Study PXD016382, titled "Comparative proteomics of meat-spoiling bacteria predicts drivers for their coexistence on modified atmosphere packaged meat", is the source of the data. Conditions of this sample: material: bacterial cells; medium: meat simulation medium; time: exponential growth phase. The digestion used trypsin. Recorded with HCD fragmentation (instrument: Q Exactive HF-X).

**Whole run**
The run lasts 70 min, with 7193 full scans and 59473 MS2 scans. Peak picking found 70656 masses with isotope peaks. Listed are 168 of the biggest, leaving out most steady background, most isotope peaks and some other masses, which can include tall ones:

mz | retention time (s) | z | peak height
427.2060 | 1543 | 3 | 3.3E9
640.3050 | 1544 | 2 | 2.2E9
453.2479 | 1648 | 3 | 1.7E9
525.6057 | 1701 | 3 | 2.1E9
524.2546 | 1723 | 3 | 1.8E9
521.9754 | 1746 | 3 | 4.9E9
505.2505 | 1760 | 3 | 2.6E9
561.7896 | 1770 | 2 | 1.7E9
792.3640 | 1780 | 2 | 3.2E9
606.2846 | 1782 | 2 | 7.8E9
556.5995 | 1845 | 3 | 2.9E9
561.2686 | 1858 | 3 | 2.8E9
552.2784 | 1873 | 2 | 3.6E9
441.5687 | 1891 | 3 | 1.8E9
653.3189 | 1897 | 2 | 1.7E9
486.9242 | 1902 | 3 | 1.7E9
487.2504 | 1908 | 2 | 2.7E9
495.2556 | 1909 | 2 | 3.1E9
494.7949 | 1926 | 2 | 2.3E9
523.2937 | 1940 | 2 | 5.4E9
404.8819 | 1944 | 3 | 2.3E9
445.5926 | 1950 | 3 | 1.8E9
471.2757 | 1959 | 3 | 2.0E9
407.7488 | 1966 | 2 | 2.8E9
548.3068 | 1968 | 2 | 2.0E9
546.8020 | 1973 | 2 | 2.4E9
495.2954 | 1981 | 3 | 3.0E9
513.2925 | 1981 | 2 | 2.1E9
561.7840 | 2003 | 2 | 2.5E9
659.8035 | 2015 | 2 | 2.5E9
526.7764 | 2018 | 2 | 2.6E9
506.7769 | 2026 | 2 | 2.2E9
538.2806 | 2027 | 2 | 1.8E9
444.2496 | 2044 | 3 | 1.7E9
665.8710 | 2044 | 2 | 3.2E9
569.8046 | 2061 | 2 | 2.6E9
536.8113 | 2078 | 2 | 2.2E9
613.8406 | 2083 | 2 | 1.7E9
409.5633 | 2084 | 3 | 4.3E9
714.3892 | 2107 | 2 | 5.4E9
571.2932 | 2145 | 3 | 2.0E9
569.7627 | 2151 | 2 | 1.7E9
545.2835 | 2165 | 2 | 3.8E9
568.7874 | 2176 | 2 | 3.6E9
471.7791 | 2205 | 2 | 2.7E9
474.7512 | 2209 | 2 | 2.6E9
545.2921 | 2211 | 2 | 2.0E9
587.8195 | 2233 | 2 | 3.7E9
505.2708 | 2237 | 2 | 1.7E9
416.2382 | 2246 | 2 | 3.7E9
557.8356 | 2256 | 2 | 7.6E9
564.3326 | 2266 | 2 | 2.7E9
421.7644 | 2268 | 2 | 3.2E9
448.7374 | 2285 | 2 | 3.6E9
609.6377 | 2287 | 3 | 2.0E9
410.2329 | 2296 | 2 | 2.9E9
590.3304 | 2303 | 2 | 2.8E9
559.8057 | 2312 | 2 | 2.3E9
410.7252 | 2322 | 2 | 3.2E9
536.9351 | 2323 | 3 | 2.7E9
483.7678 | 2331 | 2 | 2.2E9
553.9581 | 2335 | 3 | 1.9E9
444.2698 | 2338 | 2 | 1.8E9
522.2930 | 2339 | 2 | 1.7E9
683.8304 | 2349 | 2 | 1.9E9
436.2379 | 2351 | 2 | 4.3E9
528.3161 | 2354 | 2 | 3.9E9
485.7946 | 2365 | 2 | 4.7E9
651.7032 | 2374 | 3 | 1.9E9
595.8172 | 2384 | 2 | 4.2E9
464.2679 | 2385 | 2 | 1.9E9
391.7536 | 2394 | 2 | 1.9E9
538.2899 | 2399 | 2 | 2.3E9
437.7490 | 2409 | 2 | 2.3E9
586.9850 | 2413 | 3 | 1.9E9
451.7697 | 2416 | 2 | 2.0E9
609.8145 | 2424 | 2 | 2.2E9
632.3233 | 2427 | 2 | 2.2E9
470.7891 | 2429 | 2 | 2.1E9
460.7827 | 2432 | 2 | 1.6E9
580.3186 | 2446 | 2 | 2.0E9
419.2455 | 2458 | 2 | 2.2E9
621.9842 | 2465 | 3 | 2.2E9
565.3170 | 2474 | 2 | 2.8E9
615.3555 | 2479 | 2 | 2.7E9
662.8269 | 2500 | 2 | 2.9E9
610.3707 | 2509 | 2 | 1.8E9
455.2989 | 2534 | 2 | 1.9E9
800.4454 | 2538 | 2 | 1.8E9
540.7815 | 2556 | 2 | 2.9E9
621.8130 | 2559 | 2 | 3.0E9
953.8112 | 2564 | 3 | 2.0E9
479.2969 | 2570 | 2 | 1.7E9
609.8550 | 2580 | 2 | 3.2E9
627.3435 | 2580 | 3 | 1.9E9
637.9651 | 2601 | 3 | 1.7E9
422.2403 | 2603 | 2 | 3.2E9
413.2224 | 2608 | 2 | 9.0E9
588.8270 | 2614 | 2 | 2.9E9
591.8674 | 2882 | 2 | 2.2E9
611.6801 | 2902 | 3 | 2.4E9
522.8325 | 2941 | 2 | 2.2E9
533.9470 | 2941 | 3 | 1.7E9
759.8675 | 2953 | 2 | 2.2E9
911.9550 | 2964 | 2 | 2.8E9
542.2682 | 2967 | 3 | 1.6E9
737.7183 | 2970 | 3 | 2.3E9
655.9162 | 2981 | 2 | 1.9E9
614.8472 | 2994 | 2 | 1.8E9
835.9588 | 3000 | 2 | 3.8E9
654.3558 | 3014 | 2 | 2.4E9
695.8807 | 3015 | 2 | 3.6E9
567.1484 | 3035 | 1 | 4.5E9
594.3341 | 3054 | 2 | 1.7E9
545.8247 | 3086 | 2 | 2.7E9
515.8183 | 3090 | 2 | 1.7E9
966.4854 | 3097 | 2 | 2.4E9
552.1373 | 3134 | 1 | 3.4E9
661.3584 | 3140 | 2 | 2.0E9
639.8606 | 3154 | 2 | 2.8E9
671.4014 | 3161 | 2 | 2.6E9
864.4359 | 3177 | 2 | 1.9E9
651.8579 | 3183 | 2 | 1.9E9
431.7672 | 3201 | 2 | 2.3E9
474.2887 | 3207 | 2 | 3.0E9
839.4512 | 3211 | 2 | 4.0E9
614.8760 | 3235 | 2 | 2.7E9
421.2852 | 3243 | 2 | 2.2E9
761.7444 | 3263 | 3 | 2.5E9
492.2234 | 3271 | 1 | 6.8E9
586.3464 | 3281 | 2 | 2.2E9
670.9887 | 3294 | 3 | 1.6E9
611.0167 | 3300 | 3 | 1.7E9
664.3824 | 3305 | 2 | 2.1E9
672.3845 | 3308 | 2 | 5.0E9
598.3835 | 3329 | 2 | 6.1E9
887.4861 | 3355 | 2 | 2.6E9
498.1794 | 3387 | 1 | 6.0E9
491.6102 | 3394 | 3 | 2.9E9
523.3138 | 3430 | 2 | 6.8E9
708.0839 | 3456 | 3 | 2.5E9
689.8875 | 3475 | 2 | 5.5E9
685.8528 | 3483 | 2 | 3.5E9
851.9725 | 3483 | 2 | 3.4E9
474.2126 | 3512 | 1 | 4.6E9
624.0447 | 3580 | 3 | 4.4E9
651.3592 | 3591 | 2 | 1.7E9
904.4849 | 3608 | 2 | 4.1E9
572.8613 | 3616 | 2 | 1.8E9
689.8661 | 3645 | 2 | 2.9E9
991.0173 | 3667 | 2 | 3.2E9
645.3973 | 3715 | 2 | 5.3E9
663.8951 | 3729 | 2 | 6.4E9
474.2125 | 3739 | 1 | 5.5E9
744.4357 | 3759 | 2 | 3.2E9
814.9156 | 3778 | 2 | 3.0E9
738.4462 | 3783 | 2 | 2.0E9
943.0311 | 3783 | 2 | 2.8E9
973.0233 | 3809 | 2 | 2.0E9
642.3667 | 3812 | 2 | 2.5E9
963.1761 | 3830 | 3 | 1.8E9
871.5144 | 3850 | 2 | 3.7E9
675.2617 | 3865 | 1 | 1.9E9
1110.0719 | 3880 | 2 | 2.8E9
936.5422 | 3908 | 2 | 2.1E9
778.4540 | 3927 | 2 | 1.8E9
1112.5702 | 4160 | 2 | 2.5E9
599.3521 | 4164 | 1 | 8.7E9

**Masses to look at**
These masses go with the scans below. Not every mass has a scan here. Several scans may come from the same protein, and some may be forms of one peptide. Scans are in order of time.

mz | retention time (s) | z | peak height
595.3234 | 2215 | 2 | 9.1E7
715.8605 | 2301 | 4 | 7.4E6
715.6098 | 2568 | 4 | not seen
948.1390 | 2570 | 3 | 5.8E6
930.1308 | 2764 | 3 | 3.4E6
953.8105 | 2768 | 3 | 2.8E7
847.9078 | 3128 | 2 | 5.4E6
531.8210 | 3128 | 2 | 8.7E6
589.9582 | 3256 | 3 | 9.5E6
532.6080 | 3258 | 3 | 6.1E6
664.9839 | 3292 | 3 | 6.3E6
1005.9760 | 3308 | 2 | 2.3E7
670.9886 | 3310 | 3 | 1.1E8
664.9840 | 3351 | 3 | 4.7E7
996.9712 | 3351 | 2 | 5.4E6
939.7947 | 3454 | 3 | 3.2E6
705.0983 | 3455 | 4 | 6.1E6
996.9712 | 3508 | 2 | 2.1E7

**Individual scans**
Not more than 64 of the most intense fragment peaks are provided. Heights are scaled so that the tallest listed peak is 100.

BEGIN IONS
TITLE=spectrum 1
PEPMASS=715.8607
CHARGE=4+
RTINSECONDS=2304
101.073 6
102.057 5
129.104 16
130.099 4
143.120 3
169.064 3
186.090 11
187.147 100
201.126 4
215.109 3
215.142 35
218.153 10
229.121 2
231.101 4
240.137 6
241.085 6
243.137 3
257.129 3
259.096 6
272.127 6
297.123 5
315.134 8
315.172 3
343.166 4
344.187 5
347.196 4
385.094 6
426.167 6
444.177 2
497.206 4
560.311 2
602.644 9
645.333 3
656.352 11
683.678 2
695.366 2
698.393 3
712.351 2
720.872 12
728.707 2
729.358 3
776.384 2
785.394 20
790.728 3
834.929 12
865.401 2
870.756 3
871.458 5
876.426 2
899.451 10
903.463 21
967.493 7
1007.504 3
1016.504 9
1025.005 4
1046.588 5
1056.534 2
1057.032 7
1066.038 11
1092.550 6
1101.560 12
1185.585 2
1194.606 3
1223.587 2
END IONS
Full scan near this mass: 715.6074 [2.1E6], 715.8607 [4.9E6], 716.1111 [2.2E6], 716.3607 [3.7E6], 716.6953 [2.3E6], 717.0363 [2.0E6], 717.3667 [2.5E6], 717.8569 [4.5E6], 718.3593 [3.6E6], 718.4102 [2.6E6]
Call: TLEEGQAVSFEVEEGNRGPQAANVEKA at M+1
P(correct): 0.99
Protein: Cold-shock protein (CKN69_00580, A0A2R8A1N4)
Ions assigned: a2 187.15 | b2 215.14 | y15 2+ 785.39 | y16 2+ 834.93 | y21 2+ 1101.56 | y14 2+ 720.87 | y13 2+ 656.35 | y20 2+ 1066.04 | GQ internal 186.09 | y2 218.15 | y17 2+ 899.45 | y19 2+ 1016.50 | EGQ internal 315.13 | y10-NH3 967.49 | y20-H2O 2+ 1057.03 | y21-H2O 2+ 1092.55 | Imm-Q 101.07 | EE-H2O internal 241.09 | EE internal 259.10 | b3 344.19 | Imm-E 102.06 | EGQ-H2O internal 297.12 | EE-CO internal 231.10 | NVE internal 343.17 | y2-NH3 201.13 | y3 347.20 | b7 729.36 | y19-H2O 2+ 1007.50 | LE internal 243.14 | GQA internal 257.13 | y15-H2O 2+ 776.38 | EEGQ internal 444.18 | y5 560.31 | y23-NH3 2+ 1185.59 | EV internal 229.12

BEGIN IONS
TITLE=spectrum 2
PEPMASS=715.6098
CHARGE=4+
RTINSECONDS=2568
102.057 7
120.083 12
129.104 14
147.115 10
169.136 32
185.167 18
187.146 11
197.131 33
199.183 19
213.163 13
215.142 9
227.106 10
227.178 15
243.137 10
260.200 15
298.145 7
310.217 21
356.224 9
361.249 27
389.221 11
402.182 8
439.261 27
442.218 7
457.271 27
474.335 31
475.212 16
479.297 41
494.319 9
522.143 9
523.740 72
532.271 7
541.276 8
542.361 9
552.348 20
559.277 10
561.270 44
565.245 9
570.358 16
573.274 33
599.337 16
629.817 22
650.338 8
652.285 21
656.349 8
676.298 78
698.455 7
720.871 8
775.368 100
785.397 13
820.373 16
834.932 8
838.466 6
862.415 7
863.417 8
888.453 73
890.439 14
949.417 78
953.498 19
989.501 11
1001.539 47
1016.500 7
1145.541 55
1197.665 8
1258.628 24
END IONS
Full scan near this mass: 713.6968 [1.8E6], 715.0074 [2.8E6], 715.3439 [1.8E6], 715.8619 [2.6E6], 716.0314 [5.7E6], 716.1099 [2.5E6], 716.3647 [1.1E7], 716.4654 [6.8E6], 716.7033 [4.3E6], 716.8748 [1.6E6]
Call: TLEEGQAVSFEVEEGNRGPQAANVEKA
P(correct): 0.90
Protein: Cold-shock protein (CKN69_00580, A0A2R8A1N4)
Ions assigned: b2-H2O 197.13 | y24 2+ 1258.63 | y24 4+ 629.82 | y17-H2O 2+ 890.44 | y15 2+ 785.40 | Imm-F 120.08 | a2 187.15 | b2 215.14 | y13 2+ 656.35 | y14 2+ 720.87 | y16 2+ 834.93 | Imm-E 102.06 | y19 2+ 1016.50
Apparently also in the isolation window: YTHYSPAEPVIIVDGDNQK, 3+, precursor 716.03. Ions: y1 147.12 | y3 389.22 | b3 402.18 | y5 561.27 | b4 565.25 | b5 652.29 | y6 676.30 | y7 775.37 | b7 820.37 | y8 888.45 | b8 949.42 | y9 1001.54 | b10 1145.54 | y11 1197.67

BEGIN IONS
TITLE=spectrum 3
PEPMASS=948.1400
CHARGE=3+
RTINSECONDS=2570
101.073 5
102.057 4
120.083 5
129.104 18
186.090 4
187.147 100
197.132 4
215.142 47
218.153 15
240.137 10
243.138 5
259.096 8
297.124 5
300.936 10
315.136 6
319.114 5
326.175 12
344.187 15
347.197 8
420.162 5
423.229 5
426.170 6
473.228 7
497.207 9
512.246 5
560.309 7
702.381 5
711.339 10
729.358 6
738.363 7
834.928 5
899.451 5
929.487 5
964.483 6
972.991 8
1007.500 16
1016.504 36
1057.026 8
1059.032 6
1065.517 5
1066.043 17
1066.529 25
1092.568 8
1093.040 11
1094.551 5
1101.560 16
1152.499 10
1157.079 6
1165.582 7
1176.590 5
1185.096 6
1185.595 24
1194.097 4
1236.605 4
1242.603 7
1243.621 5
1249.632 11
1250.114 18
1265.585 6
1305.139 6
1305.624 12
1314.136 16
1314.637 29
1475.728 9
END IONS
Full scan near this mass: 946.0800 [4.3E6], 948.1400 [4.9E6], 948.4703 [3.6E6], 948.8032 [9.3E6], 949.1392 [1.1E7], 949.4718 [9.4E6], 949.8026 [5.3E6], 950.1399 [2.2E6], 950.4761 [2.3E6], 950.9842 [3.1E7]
Compared with scan 2, the neutral mass is about 17.01 Da lighter. The peaks in common include that scan's b2, y16 2+ and y19 2+. Shifted by that mass, divided by the ion's charge: that scan's y24 2+ to 1250.11.
Call: TLEEGQ(-nh3)AVSFEVEEGNRGPQAANVEKA
P(correct): 0.70
Lower-ranked matches: other (prob. 0.30)
Protein: Cold-shock protein (CKN69_00580, A0A2R8A1N4), if the peptide is right
Ions assigned: a2 187.15 | b2 215.14 | y19 2+ 1016.50 | y25 2+ 1314.64 | y23 2+ 1185.60 | y24 2+ 1250.11 | y20 2+ 1066.04 | y19-H2O 2+ 1007.50 | y21 2+ 1101.56 | b3 344.19 | y2 218.15 | b3-H2O 326.18 | y25-H2O 2+ 1305.62 | y21-NH3 2+ 1093.04 | y21-H2O 2+ 1092.57 | EE internal 259.10 | y18 2+ 972.99 | y20-H2O 2+ 1057.03 | y3 347.20 | b4 473.23 | y5 560.31 | y22 2+ 1157.08 | y18-NH3 2+ 964.48 | b5-H2O 512.25 | y23-H2O 2+ 1176.59 | y16 2+ 834.93 | LE internal 243.14 | Imm-F 120.08 | Imm-Q 101.07 | y17 2+ 899.45 | y7 702.38 | AN internal 186.09 | Imm-E 102.06 | b2-H2O 197.13

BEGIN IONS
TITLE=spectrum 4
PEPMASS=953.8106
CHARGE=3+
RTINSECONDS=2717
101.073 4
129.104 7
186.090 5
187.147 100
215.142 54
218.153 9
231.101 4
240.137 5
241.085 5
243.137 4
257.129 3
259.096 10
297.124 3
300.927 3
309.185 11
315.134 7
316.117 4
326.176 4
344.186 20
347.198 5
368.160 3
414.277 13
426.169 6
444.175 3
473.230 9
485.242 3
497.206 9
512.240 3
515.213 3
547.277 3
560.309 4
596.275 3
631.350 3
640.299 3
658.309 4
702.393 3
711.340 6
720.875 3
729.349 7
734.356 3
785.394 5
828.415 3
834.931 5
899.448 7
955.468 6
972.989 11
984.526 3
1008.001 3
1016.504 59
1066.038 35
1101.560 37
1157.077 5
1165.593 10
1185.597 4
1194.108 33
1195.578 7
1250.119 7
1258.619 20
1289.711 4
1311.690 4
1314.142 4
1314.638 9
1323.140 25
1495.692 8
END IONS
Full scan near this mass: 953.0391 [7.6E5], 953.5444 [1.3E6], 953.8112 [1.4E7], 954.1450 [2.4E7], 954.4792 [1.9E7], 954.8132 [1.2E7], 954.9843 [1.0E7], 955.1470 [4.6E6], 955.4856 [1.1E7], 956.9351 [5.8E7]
Same neutral mass as scan 2, at another charge, but 2 min later. Shared peaks include that scan's b2, y14 2+, y15 2+, y16 2+, y19 2+ and y24 2+.
Call: TLEEGQAVSFEVEEGNRGPQAANVEKA
P(correct): 0.99
Protein: Cold-shock protein (CKN69_00580, A0A2R8A1N4)
Ions assigned: a2 187.15 | y19 2+ 1016.50 | b2 215.14 | y21 2+ 1101.56 | y20 2+ 1066.04 | y23 2+ 1194.11 | y25 2+ 1323.14 | y24 2+ 1258.62 | b3 344.19 | y18 2+ 972.99 | EE internal 259.10 | y22 2+ 1165.59 | b4 473.23 | y25-NH3 2+ 1314.64 | y2 218.15 | b7 729.35 | y17 2+ 899.45 | EGQ internal 315.13 | y24-NH3 2+ 1250.12 | b7-H2O 711.34 | y3 347.20 | y16 2+ 834.93 | EE-H2O internal 241.09 | GQ internal 186.09 | y15 2+ 785.39 | y22-NH3 2+ 1157.08 | y25-H2O 2+ 1314.14 | b6 658.31 | y23-NH3 2+ 1185.60 | LE internal 243.14 | EE-CO internal 231.10 | EEG internal 316.12 | b3-H2O 326.18 | Imm-Q 101.07 | y13 1311.69 | y5 560.31 | y6 631.35 | y19-NH3 2+ 1008.00 | b6-H2O 640.30 | EGQ-H2O internal 297.12 | y10 984.53 | y7 702.39 | EEGQ internal 444.18 | b8 828.42 | y14 2+ 720.88 | b5-H2O 512.24 | GQA internal 257.13

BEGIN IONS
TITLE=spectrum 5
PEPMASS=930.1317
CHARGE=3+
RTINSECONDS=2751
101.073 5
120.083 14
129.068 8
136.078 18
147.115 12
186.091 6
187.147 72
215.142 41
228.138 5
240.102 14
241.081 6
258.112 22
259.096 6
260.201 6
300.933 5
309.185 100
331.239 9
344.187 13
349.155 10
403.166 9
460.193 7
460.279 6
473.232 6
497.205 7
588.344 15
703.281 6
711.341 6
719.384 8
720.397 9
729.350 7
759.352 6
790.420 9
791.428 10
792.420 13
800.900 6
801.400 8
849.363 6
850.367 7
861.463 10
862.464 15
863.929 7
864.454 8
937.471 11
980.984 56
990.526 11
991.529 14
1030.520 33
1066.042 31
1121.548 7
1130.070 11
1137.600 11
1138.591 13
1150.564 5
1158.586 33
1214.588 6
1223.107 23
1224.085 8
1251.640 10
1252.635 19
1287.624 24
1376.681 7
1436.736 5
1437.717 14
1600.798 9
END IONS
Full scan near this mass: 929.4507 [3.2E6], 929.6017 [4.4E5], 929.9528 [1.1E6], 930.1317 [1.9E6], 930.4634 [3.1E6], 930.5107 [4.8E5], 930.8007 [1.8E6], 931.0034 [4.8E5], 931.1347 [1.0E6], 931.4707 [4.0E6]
Compared with scan 4, the neutral mass is about 71.04 Da lighter. Shared peaks include scan 4's b2, b3, b4 and b7. Moved by the same mass, divided by the ion's charge: scan 4's y2 to 147.12 (y1 here), y17 2+ to 863.93 (y16 2+ here), y18 2+ to 937.47 (y17 2+ here), y19 2+ to 980.98 (y18 2+ here), y20 2+ to 1030.52 (y19 2+ here).
Call: TLEEGQAVSFEVEEGNRGPQAANVEK
P(correct): 0.90
Protein: Cold-shock protein (CKN69_00580, A0A2R8A1N4)
Ions assigned: a2 187.15 | y18 2+ 980.98 | b2 215.14 | y19 2+ 1030.52 | y22 2+ 1158.59 | y20 2+ 1066.04 | y24 2+ 1287.62 | y23 2+ 1223.11 | Imm-F 120.08 | b3 344.19 | y1 147.12 | y17 2+ 937.47 | y21 2+ 1130.07 | y16 2+ 863.93 | b7 729.35 | y21-NH3 2+ 1121.55 | y23-NH3 2+ 1214.59 | b7-H2O 711.34 | GQ internal 186.09 | EE internal 259.10 | b4 473.23 | Imm-Q 101.07 | b22 2+ 1150.56

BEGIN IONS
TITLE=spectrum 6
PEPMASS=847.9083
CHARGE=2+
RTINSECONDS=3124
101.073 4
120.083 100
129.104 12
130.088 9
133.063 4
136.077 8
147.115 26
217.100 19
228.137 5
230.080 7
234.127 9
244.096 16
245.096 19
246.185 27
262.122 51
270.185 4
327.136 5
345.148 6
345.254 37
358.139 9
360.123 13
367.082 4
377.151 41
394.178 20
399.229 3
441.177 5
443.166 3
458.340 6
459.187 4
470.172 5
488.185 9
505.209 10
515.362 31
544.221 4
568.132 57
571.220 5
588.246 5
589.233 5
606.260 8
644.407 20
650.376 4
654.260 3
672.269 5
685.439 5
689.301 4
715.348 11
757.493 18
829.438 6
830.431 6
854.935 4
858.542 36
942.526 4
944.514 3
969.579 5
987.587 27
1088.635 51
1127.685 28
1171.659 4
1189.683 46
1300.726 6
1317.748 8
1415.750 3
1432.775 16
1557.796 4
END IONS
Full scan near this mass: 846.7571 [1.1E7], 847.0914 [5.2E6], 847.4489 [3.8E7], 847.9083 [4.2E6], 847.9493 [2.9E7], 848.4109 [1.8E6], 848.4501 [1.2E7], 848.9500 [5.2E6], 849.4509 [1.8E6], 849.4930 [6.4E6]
Call: not identified

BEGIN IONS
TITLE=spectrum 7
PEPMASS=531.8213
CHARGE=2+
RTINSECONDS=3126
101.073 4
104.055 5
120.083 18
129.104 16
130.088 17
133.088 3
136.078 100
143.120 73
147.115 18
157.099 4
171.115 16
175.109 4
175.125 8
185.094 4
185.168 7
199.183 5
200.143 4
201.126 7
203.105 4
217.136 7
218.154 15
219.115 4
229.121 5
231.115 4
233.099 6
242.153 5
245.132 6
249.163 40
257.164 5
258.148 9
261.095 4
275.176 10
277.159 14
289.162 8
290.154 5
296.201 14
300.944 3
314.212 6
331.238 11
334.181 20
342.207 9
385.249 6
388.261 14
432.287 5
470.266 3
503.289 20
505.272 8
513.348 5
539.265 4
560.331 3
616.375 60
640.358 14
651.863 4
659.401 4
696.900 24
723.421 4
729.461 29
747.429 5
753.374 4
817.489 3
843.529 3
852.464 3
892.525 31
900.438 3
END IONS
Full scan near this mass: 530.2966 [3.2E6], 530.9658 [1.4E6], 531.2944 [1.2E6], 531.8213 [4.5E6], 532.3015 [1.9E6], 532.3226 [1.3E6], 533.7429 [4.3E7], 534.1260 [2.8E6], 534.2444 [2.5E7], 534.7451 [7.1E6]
Call: no confident match

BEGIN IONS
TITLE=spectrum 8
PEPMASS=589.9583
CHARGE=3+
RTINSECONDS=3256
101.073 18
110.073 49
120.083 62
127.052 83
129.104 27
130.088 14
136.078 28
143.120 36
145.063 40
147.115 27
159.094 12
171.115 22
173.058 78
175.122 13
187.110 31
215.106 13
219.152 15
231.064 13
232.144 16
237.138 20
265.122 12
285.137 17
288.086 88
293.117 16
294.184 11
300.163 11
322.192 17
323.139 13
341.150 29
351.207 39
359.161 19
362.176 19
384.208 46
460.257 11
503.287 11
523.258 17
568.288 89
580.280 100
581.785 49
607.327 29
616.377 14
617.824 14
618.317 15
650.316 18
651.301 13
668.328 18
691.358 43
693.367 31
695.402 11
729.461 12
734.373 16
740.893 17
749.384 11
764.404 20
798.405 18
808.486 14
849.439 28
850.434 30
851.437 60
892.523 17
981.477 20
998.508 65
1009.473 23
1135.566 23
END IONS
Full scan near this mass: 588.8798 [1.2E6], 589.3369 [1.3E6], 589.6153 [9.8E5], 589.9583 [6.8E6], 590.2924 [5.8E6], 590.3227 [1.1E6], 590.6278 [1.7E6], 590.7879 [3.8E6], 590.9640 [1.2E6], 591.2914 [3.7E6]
Call: GDDVFVHFSAIGGDGFK
P(correct): 0.99
Protein: Cold-shock protein (CKN69_00580, A0A2R8A1N4)
Ions assigned: y6 580.28 | y11 2+ 568.29 | b3 288.09 | b2 173.06 | y10 998.51 | Imm-F 120.08 | y9 851.44 | Imm-H 110.07 | FVH internal 384.21 | y13 2+ 691.36 | a2 145.06 | y3 351.21 | IG-CO internal 143.12 | DV-CO internal 187.11 | y7 693.37 | y1 147.12 | y1-H2O 129.10 | y11 1135.57 | IG internal 171.12 | y10-NH3 981.48 | y8 764.40 | VH internal 237.14 | DVF internal 362.18 | y15 2+ 798.41 | y14 2+ 740.89 | y5 523.26 | HF internal 285.14 | y12 2+ 617.82 | y1-NH3 130.09 | DV internal 215.11 | DD internal 231.06 | y2 294.18

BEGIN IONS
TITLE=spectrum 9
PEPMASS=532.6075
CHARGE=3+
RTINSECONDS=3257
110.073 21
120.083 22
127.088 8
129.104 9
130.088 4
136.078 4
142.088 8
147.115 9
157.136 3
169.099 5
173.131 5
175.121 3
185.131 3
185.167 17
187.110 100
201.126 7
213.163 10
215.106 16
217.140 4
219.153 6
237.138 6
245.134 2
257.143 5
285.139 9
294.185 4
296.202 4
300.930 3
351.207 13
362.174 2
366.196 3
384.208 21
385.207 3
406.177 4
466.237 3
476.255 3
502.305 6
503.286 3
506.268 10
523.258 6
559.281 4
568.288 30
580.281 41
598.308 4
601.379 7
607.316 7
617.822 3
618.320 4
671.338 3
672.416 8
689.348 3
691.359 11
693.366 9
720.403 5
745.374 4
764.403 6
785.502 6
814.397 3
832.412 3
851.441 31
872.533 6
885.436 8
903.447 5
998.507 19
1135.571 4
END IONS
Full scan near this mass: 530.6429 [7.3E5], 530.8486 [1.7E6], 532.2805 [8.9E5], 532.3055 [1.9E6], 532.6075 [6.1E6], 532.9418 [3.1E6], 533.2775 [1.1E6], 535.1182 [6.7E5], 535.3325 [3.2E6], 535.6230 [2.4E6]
Relative to scan 8, the neutral mass is about 172.05 Da lighter. The two peak together, so the shorter may have broken off the longer in the ion source. Recurring here: that scan's y7, y8, y9, y10, y11, y11 2+, y12 2+ and y13 2+.
Call: DVFVHFSAIGGDGFK
P(correct): 0.99
Protein: Cold-shock protein (CKN69_00580, A0A2R8A1N4)
Ions assigned: a2 187.11 | y6 580.28 | y9 851.44 | y11 2+ 568.29 | Imm-F 120.08 | Imm-H 110.07 | FVH internal 384.21 | y10 998.51 | b2 215.11 | y3 351.21 | y13 2+ 691.36 | y1-H2O 129.10 | y7 693.37 | HF internal 285.14 | y1 147.12 | b8-H2O 885.44 | VH internal 237.14 | y8 764.40 | y5 523.26 | HF-CO internal 257.14 | b8 903.45 | y12 2+ M+1 618.32 | y11-H2O 2+ 559.28 | y1-NH3 130.09 | y2 294.19 | y11 1135.57 | b5 598.31 | b6 745.37 | y4 466.24 | y12 2+ 617.82 | b7 832.41 | b7-H2O 814.40 | AI internal 185.13 | AI-CO internal 157.14 | b3 362.17

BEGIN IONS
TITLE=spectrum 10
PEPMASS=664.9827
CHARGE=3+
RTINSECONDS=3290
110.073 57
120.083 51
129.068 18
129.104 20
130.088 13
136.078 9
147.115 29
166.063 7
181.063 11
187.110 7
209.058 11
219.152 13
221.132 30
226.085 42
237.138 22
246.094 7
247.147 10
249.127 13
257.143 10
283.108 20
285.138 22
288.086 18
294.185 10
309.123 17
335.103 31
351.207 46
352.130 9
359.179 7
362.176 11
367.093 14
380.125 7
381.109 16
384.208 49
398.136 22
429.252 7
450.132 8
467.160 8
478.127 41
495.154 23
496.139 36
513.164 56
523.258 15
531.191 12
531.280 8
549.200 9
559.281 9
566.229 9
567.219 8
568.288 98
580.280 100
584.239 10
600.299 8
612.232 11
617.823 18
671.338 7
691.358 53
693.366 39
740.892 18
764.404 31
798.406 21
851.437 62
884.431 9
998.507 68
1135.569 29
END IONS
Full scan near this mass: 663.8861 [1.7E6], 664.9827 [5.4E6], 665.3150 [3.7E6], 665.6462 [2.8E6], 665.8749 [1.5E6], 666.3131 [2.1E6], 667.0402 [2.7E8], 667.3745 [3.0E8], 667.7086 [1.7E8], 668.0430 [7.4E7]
Against scan 8, this peptide measures about 225.07 Da heavier. The peaks in common include that scan's y9, y10, y11, y11 2+, y12 2+, y13 2+, y14 2+ and y15 2+. Shifted by that mass: scan 8's b2 to 398.14 (b4 here), b3 to 513.16 (b5 here).
Call: (pyro)-ENGDDVFVHFSAIGGDGFK
P(correct): 0.75
Lower-ranked matches: other (prob. 0.25)
Protein: Cold-shock protein (CKN69_00580, A0A2R8A1N4), if the peptide is right
Ions assigned: y6 580.28 | y11 2+ 568.29 | y10 998.51 | y9 851.44 | Imm-H 110.07 | b5 513.16 | y13 2+ 691.36 | Imm-F 120.08 | FVH internal 384.21 | y3 351.21 | b2 226.09 | y7 693.37 | b5-NH3 496.14 | y8 764.40 | y11 1135.57 | y1 147.12 | b5-H2O 495.15 | VH internal 237.14 | b4 398.14 | HF internal 285.14 | y15 2+ 798.41 | y1-H2O 129.10 | b3 283.11 | y12 2+ 617.82 | y14 2+ 740.89 | GDD internal 288.09 | b4-NH3 381.11 | y5 523.26 | VF-CO internal 219.15 | y1-NH3 130.09 | DVF internal 362.18 | b2-NH3 209.06 | b6 612.23 | HF-CO internal 257.14 | VF internal 247.15 | y2 294.19 | a6 584.24 | y11-H2O 2+ 559.28 | y17 2+ 884.43 | FVHF internal 531.28 | b4-H2O 380.13

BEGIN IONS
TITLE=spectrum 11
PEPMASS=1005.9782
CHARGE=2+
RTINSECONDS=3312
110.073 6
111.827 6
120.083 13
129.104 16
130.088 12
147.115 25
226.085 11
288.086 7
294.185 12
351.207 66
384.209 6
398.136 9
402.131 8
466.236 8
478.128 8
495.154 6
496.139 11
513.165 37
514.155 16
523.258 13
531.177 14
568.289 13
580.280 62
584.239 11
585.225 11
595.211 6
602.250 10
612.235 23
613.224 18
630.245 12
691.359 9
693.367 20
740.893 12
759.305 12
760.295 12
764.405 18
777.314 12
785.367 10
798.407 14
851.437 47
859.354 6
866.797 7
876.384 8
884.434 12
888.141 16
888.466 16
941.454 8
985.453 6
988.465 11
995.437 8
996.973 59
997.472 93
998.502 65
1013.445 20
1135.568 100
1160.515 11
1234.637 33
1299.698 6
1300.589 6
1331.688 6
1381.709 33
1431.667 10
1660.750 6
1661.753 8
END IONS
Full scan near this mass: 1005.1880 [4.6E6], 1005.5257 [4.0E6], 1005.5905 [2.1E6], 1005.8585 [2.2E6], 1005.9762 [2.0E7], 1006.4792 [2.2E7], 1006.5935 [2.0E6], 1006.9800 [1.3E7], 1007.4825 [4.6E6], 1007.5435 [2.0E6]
Compared with scan 8, the neutral mass is about 243.09 Da heavier. Recurring here: scan 8's y8, y9, y10, y11, y11 2+, y13 2+, y14 2+ and y15 2+. Moved by the same mass: scan 8's b3 to 531.18 (b5 here).
Call: ENGDDVFVHFSAIGGDGFK
P(correct): 0.99
Protein: Cold-shock protein (CKN69_00580, A0A2R8A1N4)
Ions assigned: y11 1135.57 | p-NH3 2+ 997.47 | y3 351.21 | y10 998.50 | y6 580.28 | p-H2O 2+ 996.97 | y9 851.44 | b5-H2O 513.17 | y12 1234.64 | y13 1381.71 | y1 147.12 | b6-H2O 612.24 | y7 693.37 | b9 1013.45 | b6-NH3 613.22 | y8 764.41 | y1-H2O 129.10 | b5 531.18 | y15 2+ 798.41 | Imm-F 120.08 | y5 523.26 | y11 2+ 568.29 | b7-NH3 760.30 | y1-NH3 130.09 | y2 294.19 | y17 2+ 884.43 | b6 630.25 | b7-H2O 759.31 | y14 2+ 740.89 | b7 777.31 | b10 1160.52 | b2-H2O 226.09 | a6 602.25 | b13 1431.67 | b4-H2O 398.14 | y13 2+ 691.36 | b8 876.38 | b16 M+1 1661.75 | y18 2+ 941.45 | NGDD internal 402.13 | b9-H2O 995.44 | y4 466.24 | GDD internal 288.09 | a9 985.45 | Imm-H 110.07 | b16 1660.75 | b8-NH3 859.35 | FVH internal 384.21

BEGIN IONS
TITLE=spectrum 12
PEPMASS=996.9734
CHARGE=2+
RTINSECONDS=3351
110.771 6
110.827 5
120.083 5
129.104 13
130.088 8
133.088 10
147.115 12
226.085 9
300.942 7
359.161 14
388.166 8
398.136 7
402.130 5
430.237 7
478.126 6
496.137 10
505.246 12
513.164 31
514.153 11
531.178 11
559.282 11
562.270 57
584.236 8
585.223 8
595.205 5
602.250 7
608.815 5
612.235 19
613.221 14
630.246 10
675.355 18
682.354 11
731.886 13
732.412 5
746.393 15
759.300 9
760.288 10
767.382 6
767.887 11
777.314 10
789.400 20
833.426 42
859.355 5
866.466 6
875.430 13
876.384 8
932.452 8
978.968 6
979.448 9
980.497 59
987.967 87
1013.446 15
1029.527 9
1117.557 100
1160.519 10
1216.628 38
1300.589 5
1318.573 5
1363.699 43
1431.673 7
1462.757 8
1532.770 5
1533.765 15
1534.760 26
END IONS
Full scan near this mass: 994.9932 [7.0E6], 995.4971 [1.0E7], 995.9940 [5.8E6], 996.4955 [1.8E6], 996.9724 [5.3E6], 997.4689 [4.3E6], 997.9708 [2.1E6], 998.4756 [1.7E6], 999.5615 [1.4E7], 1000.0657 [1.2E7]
Compared with scan 11, the neutral mass is about 18.01 Da lighter. The peaks in common include scan 11's b5, b6, b7, b8, b9, b10, b13 and y1. Moved by the same mass: that scan's y5 to 505.25, y6 to 562.27, y7 to 675.36, y8 to 746.39, y9 to 833.43.
Call: ENGDDVFVHFSAIGGD(-h2o)GFK
P(correct): 0.85
Lower-ranked matches: other (prob. 0.15)
Protein: Cold-shock protein (CKN69_00580, A0A2R8A1N4)
Ions assigned: y11 1117.56 | p-H2O 2+ 987.97 | y10 980.50 | y6 562.27 | y13 1363.70 | y9 833.43 | y12 1216.63 | b5-H2O 513.16 | y15 2+ 789.40 | b6-H2O 612.24 | y7 675.36 | b9 1013.45 | y8 746.39 | b6-NH3 613.22 | y1-H2O 129.10 | y14 2+ 731.89 | y17 2+ 875.43 | y1 147.12 | y5 505.25 | b5 531.18 | y13 2+ 682.35 | y11 2+ 559.28 | b5-NH3 514.15 | b10 1160.52 | b7 777.31 | b7-NH3 760.29 | b6 630.25 | b7-H2O 759.30 | b2-H2O 226.09 | y18 2+ 932.45 | y1-NH3 130.09 | y14 1462.76 | b8 876.38 | b13 1431.67 | b4-H2O 398.14 | a6 602.25 | b12 1318.57 | NGDD internal 402.13 | b8-NH3 859.36 | y12 2+ 608.82 | Imm-F 120.08 | b12-H2O 1300.59

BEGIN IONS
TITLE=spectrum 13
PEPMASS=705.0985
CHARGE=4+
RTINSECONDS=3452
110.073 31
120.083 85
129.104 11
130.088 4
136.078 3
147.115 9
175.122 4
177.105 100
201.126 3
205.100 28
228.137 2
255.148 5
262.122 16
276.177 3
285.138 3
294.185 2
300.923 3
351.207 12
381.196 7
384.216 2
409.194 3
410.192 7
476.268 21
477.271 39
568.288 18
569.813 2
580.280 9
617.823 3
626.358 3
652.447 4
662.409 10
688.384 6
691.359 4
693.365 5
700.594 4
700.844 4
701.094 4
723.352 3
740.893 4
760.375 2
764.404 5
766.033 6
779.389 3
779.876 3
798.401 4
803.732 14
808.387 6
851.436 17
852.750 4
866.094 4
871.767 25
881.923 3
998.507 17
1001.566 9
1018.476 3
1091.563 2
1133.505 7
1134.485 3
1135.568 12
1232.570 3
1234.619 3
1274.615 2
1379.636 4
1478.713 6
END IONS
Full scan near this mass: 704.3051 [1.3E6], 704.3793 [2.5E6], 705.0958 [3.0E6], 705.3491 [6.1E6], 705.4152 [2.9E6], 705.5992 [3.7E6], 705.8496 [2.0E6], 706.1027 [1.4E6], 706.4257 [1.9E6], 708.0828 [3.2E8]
Compared with scan 11, the neutral mass is about 806.42 Da heavier. Recurring here: that scan's y8, y9, y10, y11, y11 2+, y13 2+, y14 2+ and y15 2+.
Call: GFGFIERENGDDVFVHFSAIGGDGFK
P(correct): 0.99
Protein: Cold-shock protein (CKN69_00580, A0A2R8A1N4)
Ions assigned: a2 177.11 | Imm-F 120.08 | Imm-H 110.07 | b2 205.10 | y24 3+ 871.77 | y11 2+ 568.29 | y10 998.51 | y9 851.44 | b3 262.12 | y22 3+ 803.73 | y3 351.21 | y11 1135.57 | y1-H2O 129.10 | y1 147.12 | y6 580.28 | a4 381.20 | y21 3+ 766.03 | y7 693.37 | y8 764.40 | y14 2+ 740.89 | y23 3+ 852.75 | y1-NH3 130.09 | p-NH3 4+ M+1 701.09 | p-NH3 4+ 700.84 | y13 2+ 691.36 | y15 2+ 798.40 | p-H2O 4+ 700.59 | HF internal 285.14 | y12 2+ 617.82 | b18-H2O 2+ 1018.48 | b4 409.19 | y2 294.19 | IGG internal 228.14

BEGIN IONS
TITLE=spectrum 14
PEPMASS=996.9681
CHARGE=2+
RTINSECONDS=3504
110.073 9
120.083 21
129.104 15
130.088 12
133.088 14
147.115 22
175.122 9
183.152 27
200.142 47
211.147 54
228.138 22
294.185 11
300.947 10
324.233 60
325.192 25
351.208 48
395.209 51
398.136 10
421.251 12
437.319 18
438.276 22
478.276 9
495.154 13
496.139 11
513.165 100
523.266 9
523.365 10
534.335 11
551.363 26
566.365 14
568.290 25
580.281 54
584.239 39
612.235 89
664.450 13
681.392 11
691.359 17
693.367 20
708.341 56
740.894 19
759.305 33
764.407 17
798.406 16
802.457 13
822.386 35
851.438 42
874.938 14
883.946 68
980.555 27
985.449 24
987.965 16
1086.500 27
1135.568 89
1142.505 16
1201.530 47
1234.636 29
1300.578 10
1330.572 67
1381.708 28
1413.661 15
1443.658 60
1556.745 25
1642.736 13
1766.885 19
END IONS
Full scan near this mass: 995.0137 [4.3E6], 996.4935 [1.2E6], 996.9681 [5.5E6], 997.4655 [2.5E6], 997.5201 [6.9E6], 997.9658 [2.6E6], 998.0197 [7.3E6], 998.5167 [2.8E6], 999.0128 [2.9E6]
Against scan 11, the neutral mass is about 18.02 Da lighter. Recurring here: scan 11's y9, y11, y11 2+, y12, y13, y13 2+, y14 2+ and y15 2+. Shifted by that mass: scan 11's b5 to 513.17, b6 to 612.24, b7 to 759.31, b10 to 1142.51, b13 to 1413.66.
Call: (pyro)-ENGDDVFVHFSAIGGDGFK
P(correct): 0.70
Lower-ranked matches: other (prob. 0.30)
Protein: Cold-shock protein (CKN69_00580, A0A2R8A1N4), if the peptide is right
Ions assigned: b5 513.17 | y11 1135.57 | b6 612.24 | y6 580.28 | y3 351.21 | y9 851.44 | a6 584.24 | b7 759.31 | y12 1234.64 | y13 1381.71 | y11 2+ 568.29 | IGG internal 228.14 | y1 147.12 | Imm-F 120.08 | y7 693.37 | y14 2+ 740.89 | y13 2+ 691.36 | y8 764.41 | b10 1142.51 | p-H2O 2+ 987.97 | y15 2+ 798.41 | y1-H2O 129.10 | b13 1413.66 | b5-H2O 495.15 | b16 1642.74 | y1-NH3 130.09 | b5-NH3 496.14 | y2 294.19 | b12 1300.58 | b4 398.14 | Imm-H 110.07

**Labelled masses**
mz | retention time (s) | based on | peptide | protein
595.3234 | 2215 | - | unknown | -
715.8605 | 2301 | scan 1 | TLEEGQAVSFEVEEGNRGPQAANVEKA at M+1 | Cold-shock protein (A0A2R8A1N4)
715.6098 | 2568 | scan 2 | TLEEGQAVSFEVEEGNRGPQAANVEKA | Cold-shock protein (A0A2R8A1N4)
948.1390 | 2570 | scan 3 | TLEEGQ(-nh3)AVSFEVEEGNRGPQAANVEKA (uncertain) | Cold-shock protein (A0A2R8A1N4), if the peptide is right
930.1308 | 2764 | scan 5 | TLEEGQAVSFEVEEGNRGPQAANVEK | Cold-shock protein (A0A2R8A1N4)
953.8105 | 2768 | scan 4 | TLEEGQAVSFEVEEGNRGPQAANVEKA | Cold-shock protein (A0A2R8A1N4)
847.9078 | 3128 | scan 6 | unknown | -
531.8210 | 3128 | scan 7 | unknown | -
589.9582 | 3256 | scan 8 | GDDVFVHFSAIGGDGFK | Cold-shock protein (A0A2R8A1N4)
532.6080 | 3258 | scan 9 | DVFVHFSAIGGDGFK | Cold-shock protein (A0A2R8A1N4)
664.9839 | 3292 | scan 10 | (pyro)-ENGDDVFVHFSAIGGDGFK (uncertain) | Cold-shock protein (A0A2R8A1N4), if the peptide is right
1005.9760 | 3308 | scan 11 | ENGDDVFVHFSAIGGDGFK | Cold-shock protein (A0A2R8A1N4)
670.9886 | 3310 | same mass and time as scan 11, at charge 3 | ENGDDVFVHFSAIGGDGFK | Cold-shock protein (A0A2R8A1N4)
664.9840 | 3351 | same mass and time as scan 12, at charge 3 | ENGDDVFVHFSAIGGD(-h2o)GFK | Cold-shock protein (A0A2R8A1N4)
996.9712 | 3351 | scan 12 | ENGDDVFVHFSAIGGD(-h2o)GFK | Cold-shock protein (A0A2R8A1N4)
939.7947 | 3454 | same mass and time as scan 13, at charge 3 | GFGFIERENGDDVFVHFSAIGGDGFK | Cold-shock protein (A0A2R8A1N4)
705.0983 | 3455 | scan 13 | GFGFIERENGDDVFVHFSAIGGDGFK | Cold-shock protein (A0A2R8A1N4)
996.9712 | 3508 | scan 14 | (pyro)-ENGDDVFVHFSAIGGDGFK (uncertain) | Cold-shock protein (A0A2R8A1N4), if the peptide is right

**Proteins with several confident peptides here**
- Scans 1, 2, 4, 5, 8, 9, 11, 12 and 13: 6 peptides of Cold-shock protein (CKN69_00580, A0A2R8A1N4). These scans cover residues 14-66 of its 66 residues. Scans 3, 10 and 14 may belong here too.